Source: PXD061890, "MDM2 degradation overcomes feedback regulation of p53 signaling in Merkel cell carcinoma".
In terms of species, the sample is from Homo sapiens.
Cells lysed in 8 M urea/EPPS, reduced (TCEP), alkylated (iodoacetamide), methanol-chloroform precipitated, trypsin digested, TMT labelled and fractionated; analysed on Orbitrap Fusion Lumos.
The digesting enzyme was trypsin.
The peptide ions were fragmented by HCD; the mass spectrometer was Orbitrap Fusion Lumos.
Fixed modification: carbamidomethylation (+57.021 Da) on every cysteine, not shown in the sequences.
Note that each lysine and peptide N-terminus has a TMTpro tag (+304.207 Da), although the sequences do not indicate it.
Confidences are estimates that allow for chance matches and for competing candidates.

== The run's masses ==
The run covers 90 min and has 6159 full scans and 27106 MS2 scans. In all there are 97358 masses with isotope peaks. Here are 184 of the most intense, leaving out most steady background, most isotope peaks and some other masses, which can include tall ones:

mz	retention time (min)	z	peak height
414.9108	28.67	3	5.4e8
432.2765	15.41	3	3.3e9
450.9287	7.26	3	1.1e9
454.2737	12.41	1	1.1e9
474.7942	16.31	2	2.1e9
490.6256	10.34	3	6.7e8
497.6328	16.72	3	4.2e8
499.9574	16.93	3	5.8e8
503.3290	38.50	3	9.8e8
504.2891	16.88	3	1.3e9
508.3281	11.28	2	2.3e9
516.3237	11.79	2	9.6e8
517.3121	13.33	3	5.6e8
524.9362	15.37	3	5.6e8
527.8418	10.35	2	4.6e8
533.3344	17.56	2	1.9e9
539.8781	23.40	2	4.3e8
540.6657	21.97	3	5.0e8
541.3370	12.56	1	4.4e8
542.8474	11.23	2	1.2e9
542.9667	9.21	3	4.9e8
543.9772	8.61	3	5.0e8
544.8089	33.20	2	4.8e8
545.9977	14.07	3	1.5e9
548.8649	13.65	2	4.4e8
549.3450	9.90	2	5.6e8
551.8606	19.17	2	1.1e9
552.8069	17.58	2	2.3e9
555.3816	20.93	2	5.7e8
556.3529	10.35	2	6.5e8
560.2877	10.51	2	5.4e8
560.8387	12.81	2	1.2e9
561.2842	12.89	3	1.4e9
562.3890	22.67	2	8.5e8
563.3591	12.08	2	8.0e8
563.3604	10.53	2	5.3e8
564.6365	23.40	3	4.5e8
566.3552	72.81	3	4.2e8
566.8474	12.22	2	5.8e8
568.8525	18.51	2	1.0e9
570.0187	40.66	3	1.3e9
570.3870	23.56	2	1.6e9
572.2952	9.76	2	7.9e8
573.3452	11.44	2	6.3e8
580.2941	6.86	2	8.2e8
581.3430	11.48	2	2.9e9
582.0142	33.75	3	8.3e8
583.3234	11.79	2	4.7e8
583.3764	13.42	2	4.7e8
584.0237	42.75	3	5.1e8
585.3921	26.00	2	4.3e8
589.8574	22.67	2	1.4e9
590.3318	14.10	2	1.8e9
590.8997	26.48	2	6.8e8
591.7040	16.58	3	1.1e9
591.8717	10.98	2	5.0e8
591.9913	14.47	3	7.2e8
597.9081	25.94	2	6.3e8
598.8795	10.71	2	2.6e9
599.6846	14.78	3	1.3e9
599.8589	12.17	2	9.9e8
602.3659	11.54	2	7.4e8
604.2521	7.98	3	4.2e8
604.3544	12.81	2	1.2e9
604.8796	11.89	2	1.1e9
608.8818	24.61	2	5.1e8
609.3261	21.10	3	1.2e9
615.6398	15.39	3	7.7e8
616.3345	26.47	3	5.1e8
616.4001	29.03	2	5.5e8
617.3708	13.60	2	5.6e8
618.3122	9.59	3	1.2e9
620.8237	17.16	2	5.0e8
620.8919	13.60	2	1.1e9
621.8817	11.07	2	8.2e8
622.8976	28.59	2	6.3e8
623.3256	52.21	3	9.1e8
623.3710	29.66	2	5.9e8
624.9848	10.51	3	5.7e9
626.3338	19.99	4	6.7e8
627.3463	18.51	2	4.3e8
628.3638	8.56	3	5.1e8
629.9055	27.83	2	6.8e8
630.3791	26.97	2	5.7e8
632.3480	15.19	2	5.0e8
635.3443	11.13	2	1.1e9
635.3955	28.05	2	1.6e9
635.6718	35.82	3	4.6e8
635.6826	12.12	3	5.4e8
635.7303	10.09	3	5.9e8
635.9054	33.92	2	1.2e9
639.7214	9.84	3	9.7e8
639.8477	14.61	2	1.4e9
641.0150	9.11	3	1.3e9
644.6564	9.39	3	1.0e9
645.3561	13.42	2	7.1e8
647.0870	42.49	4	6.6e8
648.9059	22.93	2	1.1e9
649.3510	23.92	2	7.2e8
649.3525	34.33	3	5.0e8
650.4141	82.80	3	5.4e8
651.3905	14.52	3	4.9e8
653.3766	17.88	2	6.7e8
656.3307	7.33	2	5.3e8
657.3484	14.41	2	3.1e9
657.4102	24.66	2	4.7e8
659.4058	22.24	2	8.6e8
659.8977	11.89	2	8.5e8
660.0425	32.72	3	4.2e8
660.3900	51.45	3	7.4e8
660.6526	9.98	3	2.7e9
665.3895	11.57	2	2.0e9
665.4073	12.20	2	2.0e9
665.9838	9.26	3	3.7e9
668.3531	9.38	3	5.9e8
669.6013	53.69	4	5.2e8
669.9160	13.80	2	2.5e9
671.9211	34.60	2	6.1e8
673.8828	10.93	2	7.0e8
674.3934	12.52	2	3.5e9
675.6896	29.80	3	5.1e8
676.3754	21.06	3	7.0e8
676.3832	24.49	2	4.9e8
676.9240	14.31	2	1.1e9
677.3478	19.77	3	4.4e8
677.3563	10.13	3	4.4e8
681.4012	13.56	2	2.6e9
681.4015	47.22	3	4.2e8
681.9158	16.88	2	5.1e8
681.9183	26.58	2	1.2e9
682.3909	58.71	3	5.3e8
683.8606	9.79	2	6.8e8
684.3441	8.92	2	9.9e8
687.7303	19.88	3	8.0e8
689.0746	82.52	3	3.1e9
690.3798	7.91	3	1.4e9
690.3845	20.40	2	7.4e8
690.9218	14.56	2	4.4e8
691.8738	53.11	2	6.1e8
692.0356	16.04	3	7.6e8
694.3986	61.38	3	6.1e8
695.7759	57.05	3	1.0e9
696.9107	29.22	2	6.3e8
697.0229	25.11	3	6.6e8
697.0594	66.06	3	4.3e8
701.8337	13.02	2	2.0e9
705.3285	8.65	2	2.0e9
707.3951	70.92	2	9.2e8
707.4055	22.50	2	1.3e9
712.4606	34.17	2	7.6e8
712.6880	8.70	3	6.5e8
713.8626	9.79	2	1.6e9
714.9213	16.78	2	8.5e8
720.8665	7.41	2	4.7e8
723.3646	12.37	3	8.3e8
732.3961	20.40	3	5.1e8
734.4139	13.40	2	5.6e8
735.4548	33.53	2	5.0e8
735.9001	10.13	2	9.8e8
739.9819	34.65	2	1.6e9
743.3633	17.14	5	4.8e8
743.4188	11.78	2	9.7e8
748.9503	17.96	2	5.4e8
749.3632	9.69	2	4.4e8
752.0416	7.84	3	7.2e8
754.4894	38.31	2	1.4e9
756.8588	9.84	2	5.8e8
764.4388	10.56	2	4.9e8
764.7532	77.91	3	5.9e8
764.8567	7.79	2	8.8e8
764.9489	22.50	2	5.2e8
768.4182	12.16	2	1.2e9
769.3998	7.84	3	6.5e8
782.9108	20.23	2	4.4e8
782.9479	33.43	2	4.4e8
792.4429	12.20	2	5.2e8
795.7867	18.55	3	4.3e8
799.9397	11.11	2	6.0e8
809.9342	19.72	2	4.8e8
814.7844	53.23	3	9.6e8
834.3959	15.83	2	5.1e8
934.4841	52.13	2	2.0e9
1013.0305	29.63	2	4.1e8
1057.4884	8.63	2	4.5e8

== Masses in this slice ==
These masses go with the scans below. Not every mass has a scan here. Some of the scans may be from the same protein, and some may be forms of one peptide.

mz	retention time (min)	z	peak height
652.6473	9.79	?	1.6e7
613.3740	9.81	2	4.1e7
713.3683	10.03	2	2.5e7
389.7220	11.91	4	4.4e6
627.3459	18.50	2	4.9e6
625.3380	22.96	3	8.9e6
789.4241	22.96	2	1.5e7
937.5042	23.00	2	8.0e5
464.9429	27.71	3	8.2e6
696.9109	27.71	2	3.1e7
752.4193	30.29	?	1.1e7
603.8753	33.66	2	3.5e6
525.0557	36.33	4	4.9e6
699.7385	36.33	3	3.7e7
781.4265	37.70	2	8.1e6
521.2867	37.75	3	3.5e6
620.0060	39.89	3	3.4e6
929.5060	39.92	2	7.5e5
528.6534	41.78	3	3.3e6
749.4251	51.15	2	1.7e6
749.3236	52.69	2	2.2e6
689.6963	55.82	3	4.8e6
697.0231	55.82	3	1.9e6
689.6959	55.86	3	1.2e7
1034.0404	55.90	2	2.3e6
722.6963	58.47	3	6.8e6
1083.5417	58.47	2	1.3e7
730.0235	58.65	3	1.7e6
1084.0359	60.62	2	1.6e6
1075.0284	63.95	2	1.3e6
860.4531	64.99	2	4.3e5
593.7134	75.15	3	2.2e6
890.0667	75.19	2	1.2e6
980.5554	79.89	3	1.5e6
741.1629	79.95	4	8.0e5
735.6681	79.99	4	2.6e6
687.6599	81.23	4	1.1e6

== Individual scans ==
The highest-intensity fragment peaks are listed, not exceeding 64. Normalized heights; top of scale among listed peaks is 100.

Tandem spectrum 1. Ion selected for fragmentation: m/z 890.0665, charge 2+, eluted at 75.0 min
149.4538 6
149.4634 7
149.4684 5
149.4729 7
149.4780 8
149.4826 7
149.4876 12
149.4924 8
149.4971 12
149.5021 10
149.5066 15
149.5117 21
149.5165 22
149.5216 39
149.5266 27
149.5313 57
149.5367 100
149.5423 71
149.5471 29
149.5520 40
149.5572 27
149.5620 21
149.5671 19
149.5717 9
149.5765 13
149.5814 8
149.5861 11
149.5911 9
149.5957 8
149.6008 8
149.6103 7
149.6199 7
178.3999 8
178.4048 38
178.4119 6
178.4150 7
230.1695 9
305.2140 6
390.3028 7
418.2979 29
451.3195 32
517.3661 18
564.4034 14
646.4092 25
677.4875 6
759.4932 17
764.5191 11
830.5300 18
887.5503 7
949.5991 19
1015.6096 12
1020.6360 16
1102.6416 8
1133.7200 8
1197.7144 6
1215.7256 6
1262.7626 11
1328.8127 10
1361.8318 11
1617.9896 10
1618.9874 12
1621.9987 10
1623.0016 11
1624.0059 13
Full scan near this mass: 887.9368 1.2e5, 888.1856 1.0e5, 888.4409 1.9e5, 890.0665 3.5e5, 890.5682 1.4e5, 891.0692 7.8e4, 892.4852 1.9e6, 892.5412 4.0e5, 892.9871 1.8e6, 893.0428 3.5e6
Proposed peptides:
* LVELAGQSLLK	very strong, 99%
Ions assigned: 305.2140 -> intact tag, 390.3028 -> a1, 418.2979 -> b1, 451.3195 -> y1, 517.3661 -> b2, 564.4034 -> y2, 646.4092 -> b3, 677.4875 -> y3, 759.4932 -> b4, 764.5191 -> y4, 830.5300 -> b5, 887.5503 -> b6, 949.5991 -> y6, 1015.6096 -> b7, 1020.6360 -> y7, 1102.6416 -> b8, 1133.7200 -> y8, 1197.7144 -> b9-H2O, 1215.7256 -> b9, 1262.7626 -> y9, 1328.8127 -> b10, 1361.8318 -> y10

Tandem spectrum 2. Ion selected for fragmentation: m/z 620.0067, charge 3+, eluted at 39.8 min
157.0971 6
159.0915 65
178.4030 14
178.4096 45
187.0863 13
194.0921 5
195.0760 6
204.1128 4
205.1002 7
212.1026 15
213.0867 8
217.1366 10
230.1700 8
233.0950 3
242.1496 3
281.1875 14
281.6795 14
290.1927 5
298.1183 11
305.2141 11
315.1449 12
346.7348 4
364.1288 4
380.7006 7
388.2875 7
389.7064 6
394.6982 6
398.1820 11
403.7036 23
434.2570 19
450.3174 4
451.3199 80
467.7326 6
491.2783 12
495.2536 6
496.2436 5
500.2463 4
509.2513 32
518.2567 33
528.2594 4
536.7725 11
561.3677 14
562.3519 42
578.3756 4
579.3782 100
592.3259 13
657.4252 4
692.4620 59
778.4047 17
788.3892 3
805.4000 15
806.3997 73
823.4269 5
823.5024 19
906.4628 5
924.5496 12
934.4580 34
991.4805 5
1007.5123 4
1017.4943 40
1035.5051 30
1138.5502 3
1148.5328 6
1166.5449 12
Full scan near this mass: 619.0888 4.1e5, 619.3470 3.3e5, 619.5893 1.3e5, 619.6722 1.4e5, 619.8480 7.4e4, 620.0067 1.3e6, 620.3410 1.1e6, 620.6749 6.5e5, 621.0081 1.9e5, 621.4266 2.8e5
Proposed peptides:
* EGEWQTMIQK	very strong, 99%
Ions assigned: 159.0915 -> imm(W), 205.1002 -> int TM-CO, 233.0950 -> int TM, 242.1496 -> int IQ, 281.6795 -> y2-NH3²⁺, 290.1927 -> y2²⁺, 305.2141 -> intact tag, 315.1449 -> int WQ, 346.7348 -> y3²⁺, 434.2570 -> b1, 451.3199 -> y1, 491.2783 -> b2, 561.3677 -> y2-H2O, 562.3519 -> y2-NH3, 579.3782 -> y2, 592.3259 -> a3, 692.4620 -> y3, 778.4047 -> a4, 788.3892 -> b4-H2O, 806.3997 -> b4, 823.5024 -> y4, 906.4628 -> a5, 924.5496 -> y5, 934.4580 -> b5, 1007.5123 -> a6, 1017.4943 -> b6-H2O, 1035.5051 -> b6, 1138.5502 -> a7, 1148.5328 -> b7-H2O, 1166.5449 -> b7

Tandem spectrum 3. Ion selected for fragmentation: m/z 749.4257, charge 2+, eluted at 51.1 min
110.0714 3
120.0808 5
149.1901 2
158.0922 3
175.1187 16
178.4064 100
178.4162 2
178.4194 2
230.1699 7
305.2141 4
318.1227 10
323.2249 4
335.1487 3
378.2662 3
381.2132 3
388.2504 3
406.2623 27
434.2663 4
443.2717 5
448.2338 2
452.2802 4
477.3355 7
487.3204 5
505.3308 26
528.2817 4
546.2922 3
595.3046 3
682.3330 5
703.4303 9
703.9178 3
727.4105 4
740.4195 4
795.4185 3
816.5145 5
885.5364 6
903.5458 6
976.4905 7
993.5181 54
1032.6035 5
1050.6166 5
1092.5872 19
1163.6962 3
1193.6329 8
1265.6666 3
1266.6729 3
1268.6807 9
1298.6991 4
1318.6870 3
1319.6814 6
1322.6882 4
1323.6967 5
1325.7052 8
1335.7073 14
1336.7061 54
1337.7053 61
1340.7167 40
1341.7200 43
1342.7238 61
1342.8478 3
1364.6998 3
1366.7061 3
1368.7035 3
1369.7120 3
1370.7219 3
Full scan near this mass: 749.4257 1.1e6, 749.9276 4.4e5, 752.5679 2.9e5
Proposed peptides:
* TVPTISFICR	very strong, 99%
Ions assigned: 120.0808 -> imm(F), 158.0922 -> y1-NH3, 175.1187 -> y1, 305.2141 -> intact tag, 318.1227 -> y2-NH3, 335.1487 -> y2, 378.2662 -> a1, 406.2623 -> b1, 448.2338 -> y3, 477.3355 -> a2, 487.3204 -> b2-H2O, 505.3308 -> b2, 546.2922 -> int PTISF, 595.3046 -> y4, 682.3330 -> y5, 703.4303 -> b4, 740.4195 -> parent-H2O²⁺, 795.4185 -> y6, 816.5145 -> b5, 885.5364 -> b6-H2O, 903.5458 -> b6, 976.4905 -> y8-NH3, 993.5181 -> y8, 1032.6035 -> b7-H2O, 1050.6166 -> b7, 1092.5872 -> y9, 1163.6962 -> b8

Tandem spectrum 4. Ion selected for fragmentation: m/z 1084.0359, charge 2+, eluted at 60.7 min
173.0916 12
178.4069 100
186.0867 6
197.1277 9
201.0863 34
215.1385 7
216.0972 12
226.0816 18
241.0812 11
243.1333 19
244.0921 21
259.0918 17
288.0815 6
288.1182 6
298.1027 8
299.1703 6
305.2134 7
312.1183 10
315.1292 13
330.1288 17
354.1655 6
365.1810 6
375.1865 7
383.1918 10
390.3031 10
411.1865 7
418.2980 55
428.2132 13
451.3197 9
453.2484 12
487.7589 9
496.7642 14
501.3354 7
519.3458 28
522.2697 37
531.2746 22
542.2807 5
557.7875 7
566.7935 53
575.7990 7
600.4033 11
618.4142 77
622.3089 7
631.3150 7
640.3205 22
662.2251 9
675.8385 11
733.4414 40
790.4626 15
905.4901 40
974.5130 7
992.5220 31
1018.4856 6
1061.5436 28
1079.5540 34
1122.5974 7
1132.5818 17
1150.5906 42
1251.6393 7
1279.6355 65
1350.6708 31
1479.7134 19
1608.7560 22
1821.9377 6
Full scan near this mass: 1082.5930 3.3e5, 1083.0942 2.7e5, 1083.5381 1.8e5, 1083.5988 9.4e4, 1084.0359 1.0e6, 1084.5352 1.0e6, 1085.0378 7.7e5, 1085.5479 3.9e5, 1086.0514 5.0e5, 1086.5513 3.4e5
Proposed peptides:
* ITVN(deam)GDSSAEAEELANEI	very strong, 99%
Ions assigned: 173.0916 -> int AE-CO, 186.0867 -> int AN, 201.0863 -> int AE, 216.0972 -> int NE-CO, 226.0816 -> int NE-H2O, 241.0812 -> int EE-H2O, 243.1333 -> y2-H2O, 244.0921 -> int NE, 259.0918 -> int EE, 288.0815 -> int N(deam)GD, 288.1182 -> int SAE, 299.1703 -> int LAN, 305.2134 -> intact tag, 312.1183 -> int EAE-H2O, 315.1292 -> int ANE, 330.1288 -> int EAE, 375.1865 -> y3, 390.3031 -> a1, 418.2980 -> b1, 428.2132 -> y4-H2O, 501.3354 -> b2-H2O, 519.3458 -> b2, 542.2807 -> y5-NH3, 600.4033 -> b3-H2O, 618.4142 -> b3, 733.4414 -> b4, 790.4626 -> b5, 905.4901 -> b6, 974.5130 -> b7-H2O, 992.5220 -> b7, 1061.5436 -> b8-H2O, 1079.5540 -> b8, 1122.5974 -> a9, 1132.5818 -> b9-H2O, 1150.5906 -> b9, 1251.6393 -> a10, 1279.6355 -> b10, 1350.6708 -> b11, 1479.7134 -> b12, 1608.7560 -> b13

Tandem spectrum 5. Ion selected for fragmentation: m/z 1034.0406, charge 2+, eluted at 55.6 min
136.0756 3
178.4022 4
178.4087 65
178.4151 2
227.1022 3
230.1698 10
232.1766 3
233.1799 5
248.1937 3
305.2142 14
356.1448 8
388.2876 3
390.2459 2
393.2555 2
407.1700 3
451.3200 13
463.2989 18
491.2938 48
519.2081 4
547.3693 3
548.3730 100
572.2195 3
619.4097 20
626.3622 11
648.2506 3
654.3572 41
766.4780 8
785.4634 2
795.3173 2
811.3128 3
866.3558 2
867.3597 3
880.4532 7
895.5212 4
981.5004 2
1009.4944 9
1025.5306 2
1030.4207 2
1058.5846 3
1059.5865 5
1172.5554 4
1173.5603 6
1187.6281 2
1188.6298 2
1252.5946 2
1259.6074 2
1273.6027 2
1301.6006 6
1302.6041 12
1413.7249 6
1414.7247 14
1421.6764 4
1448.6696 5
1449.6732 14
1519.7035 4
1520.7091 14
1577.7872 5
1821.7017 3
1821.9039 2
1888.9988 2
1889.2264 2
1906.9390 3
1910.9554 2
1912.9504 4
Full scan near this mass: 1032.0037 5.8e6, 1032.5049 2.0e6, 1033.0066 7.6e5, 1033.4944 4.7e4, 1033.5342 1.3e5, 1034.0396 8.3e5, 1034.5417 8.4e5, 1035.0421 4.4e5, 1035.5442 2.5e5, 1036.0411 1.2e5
Proposed peptides:
* WYPEEYEFAPK	very strong, 99%
Ions assigned: 136.0756 -> imm(Y), 227.1022 -> int PE, 305.2142 -> intact tag, 356.1448 -> int PEE, 451.3200 -> y1, 463.2989 -> a1, 491.2938 -> b1, 519.2081 -> int YPEE, 548.3730 -> y2, 619.4097 -> y3, 626.3622 -> a2, 648.2506 -> int PEEYE, 654.3572 -> b2, 766.4780 -> y4, 795.3173 -> int PEEYEF, 880.4532 -> b4, 895.5212 -> y5, 981.5004 -> a5, 1009.4944 -> b5, 1025.5306 -> parent-NH3²⁺, 1058.5846 -> y6, 1172.5554 -> b6, 1173.5603 -> b6 iso1, 1187.6281 -> y7, 1188.6298 -> y7 iso1, 1273.6027 -> a7, 1301.6006 -> b7, 1413.7249 -> y9, 1448.6696 -> b8, 1519.7035 -> b9

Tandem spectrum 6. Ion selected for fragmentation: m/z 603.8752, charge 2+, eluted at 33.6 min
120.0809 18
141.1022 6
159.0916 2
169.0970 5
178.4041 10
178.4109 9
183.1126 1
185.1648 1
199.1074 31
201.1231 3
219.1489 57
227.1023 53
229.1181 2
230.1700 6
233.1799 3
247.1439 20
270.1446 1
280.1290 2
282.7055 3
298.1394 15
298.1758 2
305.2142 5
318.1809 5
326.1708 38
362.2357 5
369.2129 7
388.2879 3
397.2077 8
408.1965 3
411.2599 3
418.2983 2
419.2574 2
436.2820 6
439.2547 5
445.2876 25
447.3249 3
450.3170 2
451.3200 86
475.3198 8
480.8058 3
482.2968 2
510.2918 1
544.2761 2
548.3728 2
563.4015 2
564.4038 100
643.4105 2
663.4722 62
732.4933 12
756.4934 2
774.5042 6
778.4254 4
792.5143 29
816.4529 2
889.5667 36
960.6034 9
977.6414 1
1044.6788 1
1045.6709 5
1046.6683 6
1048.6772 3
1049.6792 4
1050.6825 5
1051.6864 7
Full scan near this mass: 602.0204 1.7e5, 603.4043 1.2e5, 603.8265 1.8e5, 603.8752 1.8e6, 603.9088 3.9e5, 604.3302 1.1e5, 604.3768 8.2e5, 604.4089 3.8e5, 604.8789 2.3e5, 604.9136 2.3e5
Proposed peptides: unidentified

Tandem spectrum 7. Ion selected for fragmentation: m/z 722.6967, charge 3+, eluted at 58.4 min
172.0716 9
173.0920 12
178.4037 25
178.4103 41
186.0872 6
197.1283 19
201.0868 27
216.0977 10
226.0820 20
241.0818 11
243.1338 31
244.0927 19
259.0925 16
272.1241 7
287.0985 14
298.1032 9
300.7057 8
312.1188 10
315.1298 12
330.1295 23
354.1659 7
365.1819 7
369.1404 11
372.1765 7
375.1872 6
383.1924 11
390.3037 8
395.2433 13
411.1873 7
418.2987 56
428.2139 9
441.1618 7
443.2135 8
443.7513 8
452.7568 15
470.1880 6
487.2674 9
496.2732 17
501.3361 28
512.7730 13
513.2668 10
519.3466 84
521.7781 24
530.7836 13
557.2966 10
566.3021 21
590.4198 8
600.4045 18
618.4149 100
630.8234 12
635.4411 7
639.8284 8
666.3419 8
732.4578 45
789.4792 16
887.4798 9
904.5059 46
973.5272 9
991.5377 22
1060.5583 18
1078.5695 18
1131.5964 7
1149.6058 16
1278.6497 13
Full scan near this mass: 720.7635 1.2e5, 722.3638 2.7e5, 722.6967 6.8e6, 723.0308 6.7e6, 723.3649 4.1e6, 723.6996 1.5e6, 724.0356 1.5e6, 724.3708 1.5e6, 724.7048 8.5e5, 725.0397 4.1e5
Compared with scan 4, this peptide measures about 0.99 Da lighter. The peaks in common include that scan's b1, b2, b3 and y3. Moved by the same mass: scan 4's b4 to 732.4578, b5 to 789.4792, b6 to 904.5059, b7 to 991.5377, b8 to 1078.5695.
Proposed peptides:
* ITVNGDSSAEAEELANEI	very strong, 99%
Ions assigned: 172.0716 -> int NG, 173.0920 -> int AE-CO, 186.0872 -> int AN, 201.0868 -> int AE, 216.0977 -> int NE-CO, 226.0820 -> int NE-H2O, 241.0818 -> int EE-H2O, 243.1338 -> y2-H2O, 244.0927 -> int NE, 259.0925 -> int EE, 272.1241 -> int AEA, 287.0985 -> int NGD, 312.1188 -> int EAE-H2O, 315.1298 -> int ANE, 330.1295 -> int EAE, 354.1659 -> int EEL-H2O, 372.1765 -> int EEL, 375.1872 -> y3, 390.3037 -> a1, 418.2987 -> b1, 428.2139 -> y4-H2O, 443.2135 -> int AEEL, 501.3361 -> b2-H2O, 519.3466 -> b2, 590.4198 -> a3, 600.4045 -> b3-H2O, 618.4149 -> b3, 732.4578 -> b4, 789.4792 -> b5, 887.4798 -> b6-NH3, 904.5059 -> b6, 973.5272 -> b7-H2O, 991.5377 -> b7, 1060.5583 -> b8-H2O, 1078.5695 -> b8, 1131.5964 -> b9-H2O, 1149.6058 -> b9, 1278.6497 -> b10

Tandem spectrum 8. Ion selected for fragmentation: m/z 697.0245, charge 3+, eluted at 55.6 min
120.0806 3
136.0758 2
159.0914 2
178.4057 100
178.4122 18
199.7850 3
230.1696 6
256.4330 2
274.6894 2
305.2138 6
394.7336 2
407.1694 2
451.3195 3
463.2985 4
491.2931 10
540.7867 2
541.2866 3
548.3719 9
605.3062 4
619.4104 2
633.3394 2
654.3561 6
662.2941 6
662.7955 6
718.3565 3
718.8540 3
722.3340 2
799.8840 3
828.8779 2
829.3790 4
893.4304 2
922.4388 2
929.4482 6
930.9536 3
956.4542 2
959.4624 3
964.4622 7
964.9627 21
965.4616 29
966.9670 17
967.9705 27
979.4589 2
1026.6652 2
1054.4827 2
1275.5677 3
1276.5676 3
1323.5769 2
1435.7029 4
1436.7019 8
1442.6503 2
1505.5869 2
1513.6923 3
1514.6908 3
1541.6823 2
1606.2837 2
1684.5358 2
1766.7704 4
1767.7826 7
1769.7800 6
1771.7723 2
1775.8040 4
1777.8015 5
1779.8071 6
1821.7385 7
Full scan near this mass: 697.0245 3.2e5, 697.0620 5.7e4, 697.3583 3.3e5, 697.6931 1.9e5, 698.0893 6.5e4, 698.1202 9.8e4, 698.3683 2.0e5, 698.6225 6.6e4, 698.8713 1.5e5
Against scan 5, the neutral mass is about 21.99 Da heavier. Recurring here: that scan's b1, b2, y1, y2 and y3. Shifted by that mass: scan 5's b7 to 1323.5769, b9 to 1541.6823, y9 to 1435.7029.
Proposed peptides:
* WYPEEYEFAPK with a sodium ion in place of a proton (+21.982 Da) (unlocalised)	strong, 90%
Ions assigned: 120.0806 -> imm(F), 136.0758 -> imm(Y), 159.0914 -> imm(W), 274.6894 -> y2²⁺, 305.2138 -> intact tag, 451.3195 -> y1, 463.2985 -> a1, 491.2931 -> b1, 540.7867 -> y6²⁺, 548.3719 -> y2, 605.3062 -> y7²⁺, 619.4104 -> y3, 654.3561 -> b2, 718.3565 -> y9²⁺, 718.8540 -> y9²⁺ iso1, 799.8840 -> y10²⁺, 1323.5769 -> b7, 1435.7029 -> y9, 1513.6923 -> a9, 1514.6908 -> a9 iso1, 1541.6823 -> b9

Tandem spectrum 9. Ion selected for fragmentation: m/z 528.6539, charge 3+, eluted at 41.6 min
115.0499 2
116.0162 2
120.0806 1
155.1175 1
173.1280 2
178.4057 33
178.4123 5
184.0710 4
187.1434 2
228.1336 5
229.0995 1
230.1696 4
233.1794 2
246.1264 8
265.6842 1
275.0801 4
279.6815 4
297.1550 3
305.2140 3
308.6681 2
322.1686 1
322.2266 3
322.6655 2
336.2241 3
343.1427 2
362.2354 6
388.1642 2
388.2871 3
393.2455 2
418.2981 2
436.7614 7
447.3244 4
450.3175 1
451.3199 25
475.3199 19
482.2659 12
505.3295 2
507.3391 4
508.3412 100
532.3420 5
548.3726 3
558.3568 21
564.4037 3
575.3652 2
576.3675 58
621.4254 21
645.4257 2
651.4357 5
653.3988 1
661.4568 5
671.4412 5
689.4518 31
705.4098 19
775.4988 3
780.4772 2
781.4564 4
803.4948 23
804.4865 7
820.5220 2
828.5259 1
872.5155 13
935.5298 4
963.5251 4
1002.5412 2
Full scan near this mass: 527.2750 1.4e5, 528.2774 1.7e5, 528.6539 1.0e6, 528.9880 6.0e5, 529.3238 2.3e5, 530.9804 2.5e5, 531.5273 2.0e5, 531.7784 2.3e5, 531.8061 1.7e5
Proposed peptides:
* GLTLNCLGK	very strong, 99%
Ions assigned: 228.1336 -> int LN, 275.0801 -> int NC, 305.2140 -> intact tag, 362.2354 -> b1, 388.1642 -> int LNC, 447.3244 -> a2, 451.3199 -> y1, 475.3199 -> b2, 508.3412 -> y2, 548.3726 -> a3, 558.3568 -> b3-H2O, 576.3675 -> b3, 621.4254 -> y3, 661.4568 -> a4, 671.4412 -> b4-H2O, 689.4518 -> b4, 775.4988 -> a5, 781.4564 -> y4, 803.4948 -> b5, 935.5298 -> a6, 963.5251 -> b6

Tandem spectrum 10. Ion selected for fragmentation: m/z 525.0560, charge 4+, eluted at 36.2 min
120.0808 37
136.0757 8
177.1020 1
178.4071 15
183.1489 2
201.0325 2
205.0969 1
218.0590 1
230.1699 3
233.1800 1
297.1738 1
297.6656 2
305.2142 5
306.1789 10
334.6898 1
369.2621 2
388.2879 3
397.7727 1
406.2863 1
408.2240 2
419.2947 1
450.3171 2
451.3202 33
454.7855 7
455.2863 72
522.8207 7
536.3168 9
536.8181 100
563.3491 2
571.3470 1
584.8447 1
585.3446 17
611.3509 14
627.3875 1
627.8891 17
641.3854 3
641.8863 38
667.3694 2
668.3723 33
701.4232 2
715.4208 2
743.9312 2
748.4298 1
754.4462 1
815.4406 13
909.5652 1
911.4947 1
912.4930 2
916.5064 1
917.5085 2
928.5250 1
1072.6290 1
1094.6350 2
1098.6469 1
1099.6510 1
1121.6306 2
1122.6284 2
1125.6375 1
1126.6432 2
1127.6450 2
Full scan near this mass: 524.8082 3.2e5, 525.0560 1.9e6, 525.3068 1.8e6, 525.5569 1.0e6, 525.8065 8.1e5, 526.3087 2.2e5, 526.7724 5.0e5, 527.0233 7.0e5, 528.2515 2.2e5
Proposed peptides:
* KGDYPLFGCK	very strong, 99%
Ions assigned: 120.0808 -> imm(F), 136.0757 -> imm(Y), 177.1020 -> int FG-CO, 205.0969 -> int FG, 218.0590 -> int GC, 297.6656 -> y2-NH3²⁺, 305.2142 -> intact tag, 306.1789 -> y2²⁺, 334.6898 -> y3²⁺, 369.2621 -> b1²⁺, 397.7727 -> b2²⁺, 408.2240 -> y4²⁺, 451.3202 -> y1, 455.2863 -> b3²⁺, 536.8181 -> b4²⁺, 585.3446 -> b5²⁺, 611.3509 -> y2, 641.8863 -> b6²⁺, 668.3723 -> y3, 715.4208 -> b7²⁺, 743.9312 -> b8²⁺, 815.4406 -> y4, 909.5652 -> b3, 911.4947 -> y5-NH3, 928.5250 -> y5, 1072.6290 -> b4

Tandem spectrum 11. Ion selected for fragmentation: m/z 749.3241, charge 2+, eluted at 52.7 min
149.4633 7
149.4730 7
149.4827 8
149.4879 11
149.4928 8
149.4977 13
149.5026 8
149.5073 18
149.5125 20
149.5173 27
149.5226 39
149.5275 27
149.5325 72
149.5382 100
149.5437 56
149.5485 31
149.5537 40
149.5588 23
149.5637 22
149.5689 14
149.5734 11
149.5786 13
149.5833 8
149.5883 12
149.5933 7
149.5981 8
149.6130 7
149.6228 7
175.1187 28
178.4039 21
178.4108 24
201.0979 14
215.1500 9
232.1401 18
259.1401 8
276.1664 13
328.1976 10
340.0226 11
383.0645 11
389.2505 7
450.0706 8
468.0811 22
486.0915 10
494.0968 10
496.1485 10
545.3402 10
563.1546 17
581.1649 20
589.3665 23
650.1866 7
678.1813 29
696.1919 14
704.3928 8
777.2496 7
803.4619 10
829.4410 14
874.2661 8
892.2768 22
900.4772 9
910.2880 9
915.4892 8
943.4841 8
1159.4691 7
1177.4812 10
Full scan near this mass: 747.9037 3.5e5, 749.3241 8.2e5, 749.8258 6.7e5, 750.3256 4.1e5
Proposed peptides: unidentified

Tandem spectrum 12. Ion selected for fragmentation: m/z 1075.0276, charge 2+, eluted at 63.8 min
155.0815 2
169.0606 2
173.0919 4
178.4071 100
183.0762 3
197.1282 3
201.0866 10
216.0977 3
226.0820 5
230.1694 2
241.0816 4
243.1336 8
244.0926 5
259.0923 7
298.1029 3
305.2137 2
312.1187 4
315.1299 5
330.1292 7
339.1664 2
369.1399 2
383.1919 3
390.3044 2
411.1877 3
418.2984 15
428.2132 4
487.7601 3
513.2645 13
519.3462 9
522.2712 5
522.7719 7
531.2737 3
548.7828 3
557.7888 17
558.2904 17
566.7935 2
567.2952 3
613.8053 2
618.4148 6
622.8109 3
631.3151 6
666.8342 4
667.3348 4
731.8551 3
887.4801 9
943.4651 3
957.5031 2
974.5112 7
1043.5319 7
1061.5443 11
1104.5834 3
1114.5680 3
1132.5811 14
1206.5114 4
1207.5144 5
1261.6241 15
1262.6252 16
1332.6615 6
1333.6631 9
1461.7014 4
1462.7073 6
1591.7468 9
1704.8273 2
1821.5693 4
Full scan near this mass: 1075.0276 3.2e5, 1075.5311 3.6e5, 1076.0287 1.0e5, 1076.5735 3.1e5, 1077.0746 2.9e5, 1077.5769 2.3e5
Against scan 7, the neutral mass is about 17.03 Da lighter. Recurring here: that scan's b1, b2 and b3. Moved by the same mass: that scan's b6 to 887.4801, b7 to 974.5112, b8 to 1061.5443, b9 to 1132.5811, b10 to 1261.6241.
Proposed peptides:
* ITVN(-nh3)GDSSAEAEELANEI	moderate, 70%
Ions assigned: 243.1336 -> y2-H2O, 305.2137 -> intact tag, 312.1187 -> int EAE-H2O, 315.1299 -> int ANE, 330.1292 -> int EAE, 369.1399 -> int VN(-nh3)GD, 390.3044 -> a1, 418.2984 -> b1, 428.2132 -> y4-H2O, 519.3462 -> b2, 618.4148 -> b3, 887.4801 -> b6, 974.5112 -> b7, 1043.5319 -> b8-H2O, 1061.5443 -> b8, 1104.5834 -> a9, 1114.5680 -> b9-H2O, 1132.5811 -> b9, 1261.6241 -> b10, 1262.6252 -> b10 iso1, 1332.6615 -> b11, 1333.6631 -> b11 iso1, 1461.7014 -> b12, 1462.7073 -> b12 iso1

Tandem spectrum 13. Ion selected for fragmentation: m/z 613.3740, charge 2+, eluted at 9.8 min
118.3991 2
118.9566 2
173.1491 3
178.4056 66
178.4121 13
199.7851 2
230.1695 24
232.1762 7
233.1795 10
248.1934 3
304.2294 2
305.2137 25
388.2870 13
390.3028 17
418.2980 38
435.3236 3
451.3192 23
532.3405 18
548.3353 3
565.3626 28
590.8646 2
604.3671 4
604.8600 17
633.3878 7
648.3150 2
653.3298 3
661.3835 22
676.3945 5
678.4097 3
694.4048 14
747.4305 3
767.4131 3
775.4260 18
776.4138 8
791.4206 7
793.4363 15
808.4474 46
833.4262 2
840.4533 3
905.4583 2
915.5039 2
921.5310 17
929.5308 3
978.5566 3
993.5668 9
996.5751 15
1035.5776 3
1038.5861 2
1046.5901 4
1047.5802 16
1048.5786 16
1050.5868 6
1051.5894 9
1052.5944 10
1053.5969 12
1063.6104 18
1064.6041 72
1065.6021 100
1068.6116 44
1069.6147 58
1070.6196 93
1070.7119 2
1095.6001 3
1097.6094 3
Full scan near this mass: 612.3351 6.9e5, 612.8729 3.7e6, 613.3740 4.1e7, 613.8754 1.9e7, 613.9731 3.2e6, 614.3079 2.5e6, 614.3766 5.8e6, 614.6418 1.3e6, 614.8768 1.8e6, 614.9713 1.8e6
Proposed peptides:
* LGGEGGK	strong, 85%
Ions assigned: 305.2137 -> intact tag, 390.3028 -> a1, 418.2980 -> b1, 451.3192 -> y1, 532.3405 -> b3, 548.3353 -> y3-NH3, 565.3626 -> y3, 604.3671 -> parent-H2O²⁺, 604.8600 -> parent-NH3²⁺, 633.3878 -> a4, 661.3835 -> b4, 676.3945 -> y4-H2O, 694.4048 -> y4, 747.4305 -> a6, 775.4260 -> b6, 791.4206 -> y6-NH3, 808.4474 -> y6

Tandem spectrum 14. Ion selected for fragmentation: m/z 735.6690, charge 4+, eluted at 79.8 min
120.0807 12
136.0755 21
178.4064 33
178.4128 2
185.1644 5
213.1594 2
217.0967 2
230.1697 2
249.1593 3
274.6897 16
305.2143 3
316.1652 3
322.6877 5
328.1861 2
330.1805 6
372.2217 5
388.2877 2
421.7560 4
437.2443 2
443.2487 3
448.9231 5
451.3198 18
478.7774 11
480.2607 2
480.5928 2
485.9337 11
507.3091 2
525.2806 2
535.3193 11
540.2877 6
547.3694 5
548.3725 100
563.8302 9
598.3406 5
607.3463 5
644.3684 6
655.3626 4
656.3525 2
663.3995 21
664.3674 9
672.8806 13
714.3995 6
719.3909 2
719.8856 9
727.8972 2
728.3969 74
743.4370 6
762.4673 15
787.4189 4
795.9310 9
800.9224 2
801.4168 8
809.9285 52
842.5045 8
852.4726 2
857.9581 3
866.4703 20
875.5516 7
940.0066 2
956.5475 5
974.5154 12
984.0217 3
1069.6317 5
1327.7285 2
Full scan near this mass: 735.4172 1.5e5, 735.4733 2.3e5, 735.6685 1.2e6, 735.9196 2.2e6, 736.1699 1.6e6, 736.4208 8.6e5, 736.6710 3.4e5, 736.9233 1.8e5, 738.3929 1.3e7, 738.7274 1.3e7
Proposed peptides:
* TTHVVNLGSNQYLFSVIVDPK	very strong, 99%
Ions assigned: 120.0807 -> imm(F), 136.0755 -> imm(Y), 185.1644 -> int VI-CO, 213.1594 -> int VI, 274.6897 -> y2²⁺, 305.2143 -> intact tag, 322.6877 -> b3²⁺, 328.1861 -> int IVD, 372.2217 -> b4²⁺, 421.7560 -> b5²⁺, 451.3198 -> y1, 478.7774 -> b6²⁺, 507.3091 -> b2, 535.3193 -> b7²⁺, 548.3725 -> y2, 563.8302 -> b8²⁺, 598.3406 -> b9-H2O²⁺, 607.3463 -> b9²⁺, 644.3684 -> b3, 655.3626 -> b10-H2O²⁺, 663.3995 -> y3, 664.3674 -> b10²⁺, 719.3909 -> b11-H2O²⁺, 719.8856 -> b11-NH3²⁺, 728.3969 -> b11²⁺, 743.4370 -> b4, 762.4673 -> y4, 800.9224 -> b12-H2O²⁺, 801.4168 -> b12-NH3²⁺, 809.9285 -> b12²⁺, 842.5045 -> b5, 857.9581 -> b13-NH3²⁺, 866.4703 -> b13²⁺, 875.5516 -> y5, 940.0066 -> b14²⁺, 956.5475 -> b6, 974.5154 -> b15-H2O²⁺, 1069.6317 -> b7, 1327.7285 -> b10

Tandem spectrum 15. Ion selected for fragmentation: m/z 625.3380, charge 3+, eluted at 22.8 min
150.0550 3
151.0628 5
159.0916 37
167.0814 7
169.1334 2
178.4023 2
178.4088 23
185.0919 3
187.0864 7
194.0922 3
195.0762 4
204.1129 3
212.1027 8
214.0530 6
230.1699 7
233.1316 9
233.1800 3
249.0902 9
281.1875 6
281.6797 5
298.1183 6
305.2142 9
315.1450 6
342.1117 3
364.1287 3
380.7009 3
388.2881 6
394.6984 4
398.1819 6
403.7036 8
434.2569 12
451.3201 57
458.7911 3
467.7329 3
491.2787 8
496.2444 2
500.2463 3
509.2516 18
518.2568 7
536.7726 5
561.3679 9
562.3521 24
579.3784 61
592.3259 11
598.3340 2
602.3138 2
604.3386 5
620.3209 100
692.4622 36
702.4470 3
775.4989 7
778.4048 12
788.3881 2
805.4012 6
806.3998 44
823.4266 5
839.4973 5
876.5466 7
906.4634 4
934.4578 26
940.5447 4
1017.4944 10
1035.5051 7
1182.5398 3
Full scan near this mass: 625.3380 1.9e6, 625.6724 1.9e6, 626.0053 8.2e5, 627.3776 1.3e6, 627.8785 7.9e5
Against scan 2, this peptide measures about 15.99 Da heavier. Shared peaks include scan 2's b1, b2, b4, b5, b6, y1, y2 and y3. Moved by the same mass: that scan's b7 to 1182.5398, y4 to 839.4973, y5 to 940.5447.
Proposed peptides:
* EGEWQTM(ox)IQK	very strong, 99%
Ions assigned: 159.0916 -> imm(W), 249.0902 -> int TM(ox), 281.6797 -> y2-NH3²⁺, 305.2142 -> intact tag, 315.1450 -> int WQ, 434.2569 -> b1, 451.3201 -> y1, 491.2787 -> b2, 561.3679 -> y2-H2O, 562.3521 -> y2-NH3, 579.3784 -> y2, 592.3259 -> a3, 602.3138 -> b3-H2O, 620.3209 -> b3, 692.4622 -> y3, 775.4989 -> y4-CH4SO, 778.4048 -> a4, 788.3881 -> b4-H2O, 806.3998 -> b4, 839.4973 -> y4, 876.5466 -> y5-CH4SO, 906.4634 -> a5, 934.4578 -> b5, 940.5447 -> y5, 1017.4944 -> b6-H2O, 1035.5051 -> b6, 1182.5398 -> b7

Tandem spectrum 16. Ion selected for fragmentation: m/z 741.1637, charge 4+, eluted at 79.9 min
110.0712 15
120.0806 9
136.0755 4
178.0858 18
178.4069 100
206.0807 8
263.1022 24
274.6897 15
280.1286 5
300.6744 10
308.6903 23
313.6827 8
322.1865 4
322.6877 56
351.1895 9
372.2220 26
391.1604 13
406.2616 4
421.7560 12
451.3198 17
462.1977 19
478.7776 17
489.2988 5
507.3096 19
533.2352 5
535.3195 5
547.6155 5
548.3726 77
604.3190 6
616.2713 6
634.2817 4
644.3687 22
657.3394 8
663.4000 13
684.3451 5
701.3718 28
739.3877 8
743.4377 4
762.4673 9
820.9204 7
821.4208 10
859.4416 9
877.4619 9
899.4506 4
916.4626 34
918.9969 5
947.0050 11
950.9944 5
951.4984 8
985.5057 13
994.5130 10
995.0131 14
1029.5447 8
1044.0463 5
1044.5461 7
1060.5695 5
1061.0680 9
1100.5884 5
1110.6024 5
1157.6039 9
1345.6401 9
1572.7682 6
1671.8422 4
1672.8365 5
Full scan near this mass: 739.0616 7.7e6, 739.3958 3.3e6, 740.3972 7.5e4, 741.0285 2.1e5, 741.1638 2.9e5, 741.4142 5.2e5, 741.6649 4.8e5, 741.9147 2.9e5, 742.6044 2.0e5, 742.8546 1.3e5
Proposed peptides: no reliable match

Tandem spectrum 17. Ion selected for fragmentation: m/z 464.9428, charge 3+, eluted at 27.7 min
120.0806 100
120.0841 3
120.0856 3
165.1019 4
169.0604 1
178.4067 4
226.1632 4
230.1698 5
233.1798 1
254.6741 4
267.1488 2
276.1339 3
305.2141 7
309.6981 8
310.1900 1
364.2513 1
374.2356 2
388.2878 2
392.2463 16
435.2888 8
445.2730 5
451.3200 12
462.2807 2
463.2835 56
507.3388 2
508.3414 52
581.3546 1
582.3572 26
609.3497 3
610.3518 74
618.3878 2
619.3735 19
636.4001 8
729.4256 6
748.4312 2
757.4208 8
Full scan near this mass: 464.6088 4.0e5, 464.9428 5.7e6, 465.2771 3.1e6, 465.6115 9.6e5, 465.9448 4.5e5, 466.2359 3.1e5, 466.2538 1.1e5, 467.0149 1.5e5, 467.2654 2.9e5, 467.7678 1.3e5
Proposed peptides:
* SAFFQGK	very strong, 99%
Ions assigned: 120.0806 -> imm(F), 226.1632 -> y1²⁺, 254.6741 -> y2²⁺, 276.1339 -> int FQ, 305.2141 -> intact tag, 310.1900 -> y3-NH3²⁺, 364.2513 -> a1, 392.2463 -> b1, 435.2888 -> a2, 445.2730 -> b2-H2O, 451.3200 -> y1, 463.2835 -> b2, 508.3414 -> y2, 582.3572 -> a3, 610.3518 -> b3, 618.3878 -> y3-H2O, 619.3735 -> y3-NH3, 636.4001 -> y3, 729.4256 -> a4, 757.4208 -> b4

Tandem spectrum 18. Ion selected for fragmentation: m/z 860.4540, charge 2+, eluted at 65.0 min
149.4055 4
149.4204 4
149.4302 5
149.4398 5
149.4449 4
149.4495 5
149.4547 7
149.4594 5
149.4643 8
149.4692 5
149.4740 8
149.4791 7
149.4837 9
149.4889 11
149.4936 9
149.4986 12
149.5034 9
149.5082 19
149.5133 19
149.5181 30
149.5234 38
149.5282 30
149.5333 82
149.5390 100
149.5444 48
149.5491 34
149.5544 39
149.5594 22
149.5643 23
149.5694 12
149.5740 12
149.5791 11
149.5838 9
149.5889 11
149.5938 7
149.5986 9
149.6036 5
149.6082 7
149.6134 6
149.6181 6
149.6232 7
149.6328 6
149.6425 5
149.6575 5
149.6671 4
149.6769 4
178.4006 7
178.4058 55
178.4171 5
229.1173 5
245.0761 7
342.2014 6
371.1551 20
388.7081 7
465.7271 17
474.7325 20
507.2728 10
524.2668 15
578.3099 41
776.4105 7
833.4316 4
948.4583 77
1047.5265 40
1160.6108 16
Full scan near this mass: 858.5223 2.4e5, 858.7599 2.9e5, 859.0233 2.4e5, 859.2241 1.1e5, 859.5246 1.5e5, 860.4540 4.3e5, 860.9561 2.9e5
Proposed peptides:
* SDAPTGDVLLDEAL	very strong, 99%
Ions assigned: 507.2728 -> b2, 578.3099 -> b3, 776.4105 -> b5, 833.4316 -> b6, 948.4583 -> b7, 1047.5265 -> b8, 1160.6108 -> b9

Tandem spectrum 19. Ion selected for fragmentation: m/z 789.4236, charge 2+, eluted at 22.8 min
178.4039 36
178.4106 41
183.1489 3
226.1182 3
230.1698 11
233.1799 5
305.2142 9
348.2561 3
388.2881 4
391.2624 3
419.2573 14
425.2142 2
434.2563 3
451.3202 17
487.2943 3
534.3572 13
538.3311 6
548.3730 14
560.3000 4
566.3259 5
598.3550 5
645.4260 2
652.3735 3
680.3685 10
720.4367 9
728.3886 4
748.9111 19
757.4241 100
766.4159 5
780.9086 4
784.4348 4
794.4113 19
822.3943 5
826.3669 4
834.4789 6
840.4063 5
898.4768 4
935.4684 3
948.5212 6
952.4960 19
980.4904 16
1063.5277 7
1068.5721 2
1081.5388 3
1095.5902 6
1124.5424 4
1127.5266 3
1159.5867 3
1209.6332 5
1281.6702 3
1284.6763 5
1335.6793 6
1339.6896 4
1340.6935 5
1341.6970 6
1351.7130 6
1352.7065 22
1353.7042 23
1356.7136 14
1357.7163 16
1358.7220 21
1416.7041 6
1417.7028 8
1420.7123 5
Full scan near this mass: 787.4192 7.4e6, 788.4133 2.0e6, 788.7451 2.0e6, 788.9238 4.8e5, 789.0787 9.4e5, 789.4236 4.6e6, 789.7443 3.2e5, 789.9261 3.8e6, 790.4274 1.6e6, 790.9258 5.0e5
Proposed peptides:
* NFNNWM(ox)K	very strong, 99%
Ions assigned: 305.2142 -> intact tag, 391.2624 -> a1, 419.2573 -> b1, 451.3202 -> y1, 534.3572 -> y2-CH4SO, 538.3311 -> a2, 566.3259 -> b2, 598.3550 -> y2, 652.3735 -> a3, 680.3685 -> b3, 720.4367 -> y3-CH4SO, 757.4241 -> parent-CH4SO²⁺, 766.4159 -> a4, 780.9086 -> parent-NH3²⁺, 784.4348 -> y3, 794.4113 -> b4, 834.4789 -> y4-CH4SO, 898.4768 -> y4, 948.5212 -> y5-CH4SO, 952.4960 -> a5, 980.4904 -> b5, 1063.5277 -> b6-CH4SO, 1095.5902 -> y6-CH4SO, 1127.5266 -> b6, 1159.5867 -> y6

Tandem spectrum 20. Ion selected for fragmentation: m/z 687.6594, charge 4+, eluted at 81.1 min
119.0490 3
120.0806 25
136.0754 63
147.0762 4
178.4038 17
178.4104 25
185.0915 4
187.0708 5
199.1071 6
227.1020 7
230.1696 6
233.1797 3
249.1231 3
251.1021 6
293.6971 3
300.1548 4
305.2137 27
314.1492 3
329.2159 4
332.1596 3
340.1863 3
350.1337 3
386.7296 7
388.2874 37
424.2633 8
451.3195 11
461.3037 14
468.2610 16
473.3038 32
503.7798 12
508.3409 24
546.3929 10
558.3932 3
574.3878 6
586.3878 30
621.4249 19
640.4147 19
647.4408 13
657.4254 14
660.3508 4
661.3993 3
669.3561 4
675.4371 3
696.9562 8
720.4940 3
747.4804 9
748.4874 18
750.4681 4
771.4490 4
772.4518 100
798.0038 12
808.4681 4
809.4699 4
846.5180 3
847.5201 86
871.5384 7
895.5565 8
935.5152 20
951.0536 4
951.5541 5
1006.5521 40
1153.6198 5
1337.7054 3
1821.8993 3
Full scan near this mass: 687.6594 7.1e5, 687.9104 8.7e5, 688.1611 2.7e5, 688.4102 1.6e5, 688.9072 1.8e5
Proposed peptides:
* PAIADYAFTTLKPELGK	very strong, 99%
Ions assigned: 120.0806 -> imm(F), 136.0754 -> imm(Y), 187.0708 -> int AD, 199.1071 -> int PE-CO, 227.1020 -> int PE, 249.1231 -> int FT, 300.1548 -> int IAD, 305.2137 -> intact tag, 340.1863 -> int PEL, 350.1337 -> int ADY, 424.2633 -> y5²⁺, 451.3195 -> y1, 473.3038 -> b2, 508.3409 -> y2, 546.3929 -> int LK, 558.3932 -> a3, 586.3878 -> b3, 621.4249 -> y3, 640.4147 -> y6²⁺, 647.4408 -> int TLK, 657.4254 -> b4, 696.9562 -> y7²⁺, 747.4804 -> y8²⁺, 748.4874 -> int TTLK, 750.4681 -> y4, 772.4518 -> b5, 798.0038 -> y9²⁺, 847.5201 -> y5, 871.5384 -> y10²⁺, 935.5152 -> b6, 951.0536 -> b12²⁺, 951.5541 -> b12²⁺ iso1, 1006.5521 -> b7, 1153.6198 -> b8, 1337.7054 -> b10-H2O

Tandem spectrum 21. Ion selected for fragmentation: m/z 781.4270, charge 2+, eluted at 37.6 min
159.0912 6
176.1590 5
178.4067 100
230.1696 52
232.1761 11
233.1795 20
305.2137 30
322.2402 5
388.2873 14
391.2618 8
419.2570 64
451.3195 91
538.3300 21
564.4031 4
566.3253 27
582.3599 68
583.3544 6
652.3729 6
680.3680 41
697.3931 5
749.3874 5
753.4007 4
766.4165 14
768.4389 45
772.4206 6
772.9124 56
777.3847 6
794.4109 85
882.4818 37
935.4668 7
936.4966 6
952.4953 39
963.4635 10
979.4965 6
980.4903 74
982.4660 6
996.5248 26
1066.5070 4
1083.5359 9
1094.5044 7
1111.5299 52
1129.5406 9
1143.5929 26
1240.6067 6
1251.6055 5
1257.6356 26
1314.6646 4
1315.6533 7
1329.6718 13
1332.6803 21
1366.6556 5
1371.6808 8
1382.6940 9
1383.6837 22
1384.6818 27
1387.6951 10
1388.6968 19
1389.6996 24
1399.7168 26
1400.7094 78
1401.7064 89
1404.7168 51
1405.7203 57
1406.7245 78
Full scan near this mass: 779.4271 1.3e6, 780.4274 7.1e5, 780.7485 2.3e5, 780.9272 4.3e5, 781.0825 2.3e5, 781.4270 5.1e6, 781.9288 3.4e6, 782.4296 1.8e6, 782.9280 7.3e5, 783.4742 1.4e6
Compared with scan 19, this peptide measures about 15.99 Da lighter. The peaks in common include that scan's b1, b2, b3, b4, b5 and y1. Shifted by that mass: that scan's b6 to 1111.5299, y2 to 582.3599, y3 to 768.4389, y4 to 882.4818, y6 to 1143.5929.
Proposed peptides:
* NFNNWMK	very strong, 99%
Ions assigned: 159.0912 -> imm(W), 305.2137 -> intact tag, 391.2618 -> a1, 419.2570 -> b1, 451.3195 -> y1, 538.3300 -> a2, 566.3253 -> b2, 582.3599 -> y2, 652.3729 -> a3, 680.3680 -> b3, 766.4165 -> a4, 768.4389 -> y3, 772.4206 -> parent-H2O²⁺, 772.9124 -> parent-NH3²⁺, 777.3847 -> b4-NH3, 794.4109 -> b4, 882.4818 -> y4, 952.4953 -> a5, 963.4635 -> b5-NH3, 979.4965 -> y5-NH3, 980.4903 -> b5, 996.5248 -> y5, 1083.5359 -> a6, 1094.5044 -> b6-NH3, 1111.5299 -> b6, 1143.5929 -> y6

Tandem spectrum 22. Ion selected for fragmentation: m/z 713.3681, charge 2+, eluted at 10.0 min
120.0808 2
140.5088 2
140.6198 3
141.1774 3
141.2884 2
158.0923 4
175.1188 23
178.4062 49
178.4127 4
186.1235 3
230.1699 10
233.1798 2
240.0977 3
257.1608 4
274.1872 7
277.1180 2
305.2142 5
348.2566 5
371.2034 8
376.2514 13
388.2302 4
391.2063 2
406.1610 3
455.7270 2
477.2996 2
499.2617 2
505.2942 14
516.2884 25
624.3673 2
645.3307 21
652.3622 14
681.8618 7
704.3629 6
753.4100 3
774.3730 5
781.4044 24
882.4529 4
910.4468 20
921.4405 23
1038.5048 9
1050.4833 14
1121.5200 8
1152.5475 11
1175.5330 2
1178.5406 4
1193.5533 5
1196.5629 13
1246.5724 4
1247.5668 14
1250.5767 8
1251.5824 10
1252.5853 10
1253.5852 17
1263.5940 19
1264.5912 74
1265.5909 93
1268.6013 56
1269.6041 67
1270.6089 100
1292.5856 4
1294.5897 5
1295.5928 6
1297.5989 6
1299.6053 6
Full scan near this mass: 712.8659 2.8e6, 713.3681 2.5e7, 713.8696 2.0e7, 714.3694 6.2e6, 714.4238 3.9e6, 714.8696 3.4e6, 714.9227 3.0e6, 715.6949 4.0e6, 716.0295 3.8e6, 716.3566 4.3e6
Proposed peptides:
* AEFEEQNVR	very strong, 99%
Ions assigned: 120.0808 -> imm(F), 158.0923 -> y1-NH3, 175.1188 -> y1, 257.1608 -> y2-NH3, 274.1872 -> y2, 305.2142 -> intact tag, 348.2566 -> a1, 371.2034 -> y3-NH3, 376.2514 -> b1, 388.2302 -> y3, 406.1610 -> int EFE, 477.2996 -> a2, 499.2617 -> y4-NH3, 505.2942 -> b2, 516.2884 -> y4, 624.3673 -> a3, 645.3307 -> y5, 652.3622 -> b3, 704.3629 -> parent-H2O²⁺, 753.4100 -> a4, 774.3730 -> y6, 781.4044 -> b4, 882.4529 -> a5, 910.4468 -> b5, 921.4405 -> y7, 1038.5048 -> b6, 1050.4833 -> y8, 1152.5475 -> b7

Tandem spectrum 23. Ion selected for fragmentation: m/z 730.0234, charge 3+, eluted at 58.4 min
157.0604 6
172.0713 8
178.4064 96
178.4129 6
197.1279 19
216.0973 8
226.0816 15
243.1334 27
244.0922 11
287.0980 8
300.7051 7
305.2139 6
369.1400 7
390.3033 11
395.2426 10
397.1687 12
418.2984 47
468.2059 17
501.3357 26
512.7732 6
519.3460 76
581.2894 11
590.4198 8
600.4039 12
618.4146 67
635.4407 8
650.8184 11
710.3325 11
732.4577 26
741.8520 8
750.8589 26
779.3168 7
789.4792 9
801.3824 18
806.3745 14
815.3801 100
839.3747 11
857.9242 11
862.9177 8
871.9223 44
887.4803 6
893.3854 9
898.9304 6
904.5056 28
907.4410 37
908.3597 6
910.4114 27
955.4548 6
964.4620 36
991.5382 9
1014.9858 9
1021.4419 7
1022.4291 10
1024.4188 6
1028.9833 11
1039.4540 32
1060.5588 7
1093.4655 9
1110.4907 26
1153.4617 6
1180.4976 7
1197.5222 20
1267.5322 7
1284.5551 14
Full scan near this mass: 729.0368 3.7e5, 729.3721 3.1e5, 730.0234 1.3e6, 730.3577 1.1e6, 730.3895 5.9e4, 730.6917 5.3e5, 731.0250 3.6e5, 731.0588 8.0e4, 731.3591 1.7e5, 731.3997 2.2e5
Proposed peptides: no confident match

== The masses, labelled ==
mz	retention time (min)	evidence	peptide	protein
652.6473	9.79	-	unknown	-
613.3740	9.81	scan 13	LGGEGGK	GTPBP10
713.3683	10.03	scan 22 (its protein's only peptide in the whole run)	AEFEEQNVR	CGGBP1 (rests on one peptide)
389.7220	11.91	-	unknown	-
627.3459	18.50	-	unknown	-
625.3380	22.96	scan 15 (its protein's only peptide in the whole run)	EGEWQTM(ox)IQK	RANBP9 (rests on one peptide)
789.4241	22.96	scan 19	NFNNWM(ox)K	RNMT
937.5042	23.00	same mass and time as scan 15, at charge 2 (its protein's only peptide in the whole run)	EGEWQTM(ox)IQK	RANBP9 (rests on one peptide)
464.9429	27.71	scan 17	SAFFQGK	SCP2
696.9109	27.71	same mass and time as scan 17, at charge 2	SAFFQGK	SCP2
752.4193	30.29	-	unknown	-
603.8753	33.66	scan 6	unknown	-
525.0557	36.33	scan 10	KGDYPLFGCK	RNMT
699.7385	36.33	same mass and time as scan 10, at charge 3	KGDYPLFGCK	RNMT
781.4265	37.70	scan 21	NFNNWMK	RNMT
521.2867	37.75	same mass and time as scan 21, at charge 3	NFNNWMK	RNMT
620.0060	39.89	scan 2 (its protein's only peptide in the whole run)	EGEWQTMIQK	RANBP9 (rests on one peptide)
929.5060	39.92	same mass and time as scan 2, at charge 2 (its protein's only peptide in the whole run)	EGEWQTMIQK	RANBP9 (rests on one peptide)
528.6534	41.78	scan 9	GLTLNCLGK	NAA15 (or a close relative)
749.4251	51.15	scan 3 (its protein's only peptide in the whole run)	TVPTISFICR	PRIM1 (rests on one peptide)
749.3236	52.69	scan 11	unknown	-
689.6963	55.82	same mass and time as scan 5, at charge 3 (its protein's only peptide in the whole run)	WYPEEYEFAPK	REXO2 (rests on one peptide)
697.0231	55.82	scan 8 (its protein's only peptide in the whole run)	WYPEEYEFAPK plus a sodium ion in place of a proton (+21.982 Da), site not determined	REXO2 (rests on one peptide)
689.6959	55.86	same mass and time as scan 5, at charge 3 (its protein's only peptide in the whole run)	WYPEEYEFAPK	REXO2 (rests on one peptide)
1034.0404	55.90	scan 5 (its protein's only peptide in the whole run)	WYPEEYEFAPK	REXO2 (rests on one peptide)
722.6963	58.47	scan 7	ITVNGDSSAEAEELANEI	NAA15
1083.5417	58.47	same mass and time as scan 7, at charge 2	ITVNGDSSAEAEELANEI	NAA15
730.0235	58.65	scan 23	unknown	-
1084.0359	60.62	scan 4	ITVN(deam)GDSSAEAEELANEI	NAA15
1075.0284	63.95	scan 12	ITVN(-nh3)GDSSAEAEELANEI (uncertain)	NAA15, if the peptide is right
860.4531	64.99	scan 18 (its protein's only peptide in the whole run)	SDAPTGDVLLDEAL	GOLPH3 (rests on one peptide)
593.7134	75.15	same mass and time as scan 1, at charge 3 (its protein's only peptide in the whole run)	LVELAGQSLLK	PRAME (rests on one peptide)
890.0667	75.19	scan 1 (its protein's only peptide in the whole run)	LVELAGQSLLK	PRAME (rests on one peptide)
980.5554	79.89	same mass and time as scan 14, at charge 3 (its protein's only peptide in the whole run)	TTHVVNLGSNQYLFSVIVDPK	NUDCD1 (rests on one peptide)
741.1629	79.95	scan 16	unknown	-
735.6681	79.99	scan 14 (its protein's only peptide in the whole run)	TTHVVNLGSNQYLFSVIVDPK	NUDCD1 (rests on one peptide)
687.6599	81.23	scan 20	PAIADYAFTTLKPELGK	GTPBP10

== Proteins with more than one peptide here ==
- Scans 4, 7 and 9: 2 peptides of N-alpha-acetyltransferase 15, NatA auxiliary subunit (NAA15, Q9BXJ9). These scans cover residues 53-61 and 849-866 of its 866 residues. 1 of the peptides could also come from a close relative. Scan 12 may belong here too.
- Scans 10, 19 and 21: 2 peptides of mRNA cap guanine-N(7) methyltransferase (RNMT, O43148). These scans cover residues 174-180 and 348-357 of its 476 residues.
- Scans 13 and 20: 2 peptides of GTP-binding protein 10 (GTPBP10, A4D1E9). These scans cover residues 35-41 and 173-189 of its 387 residues.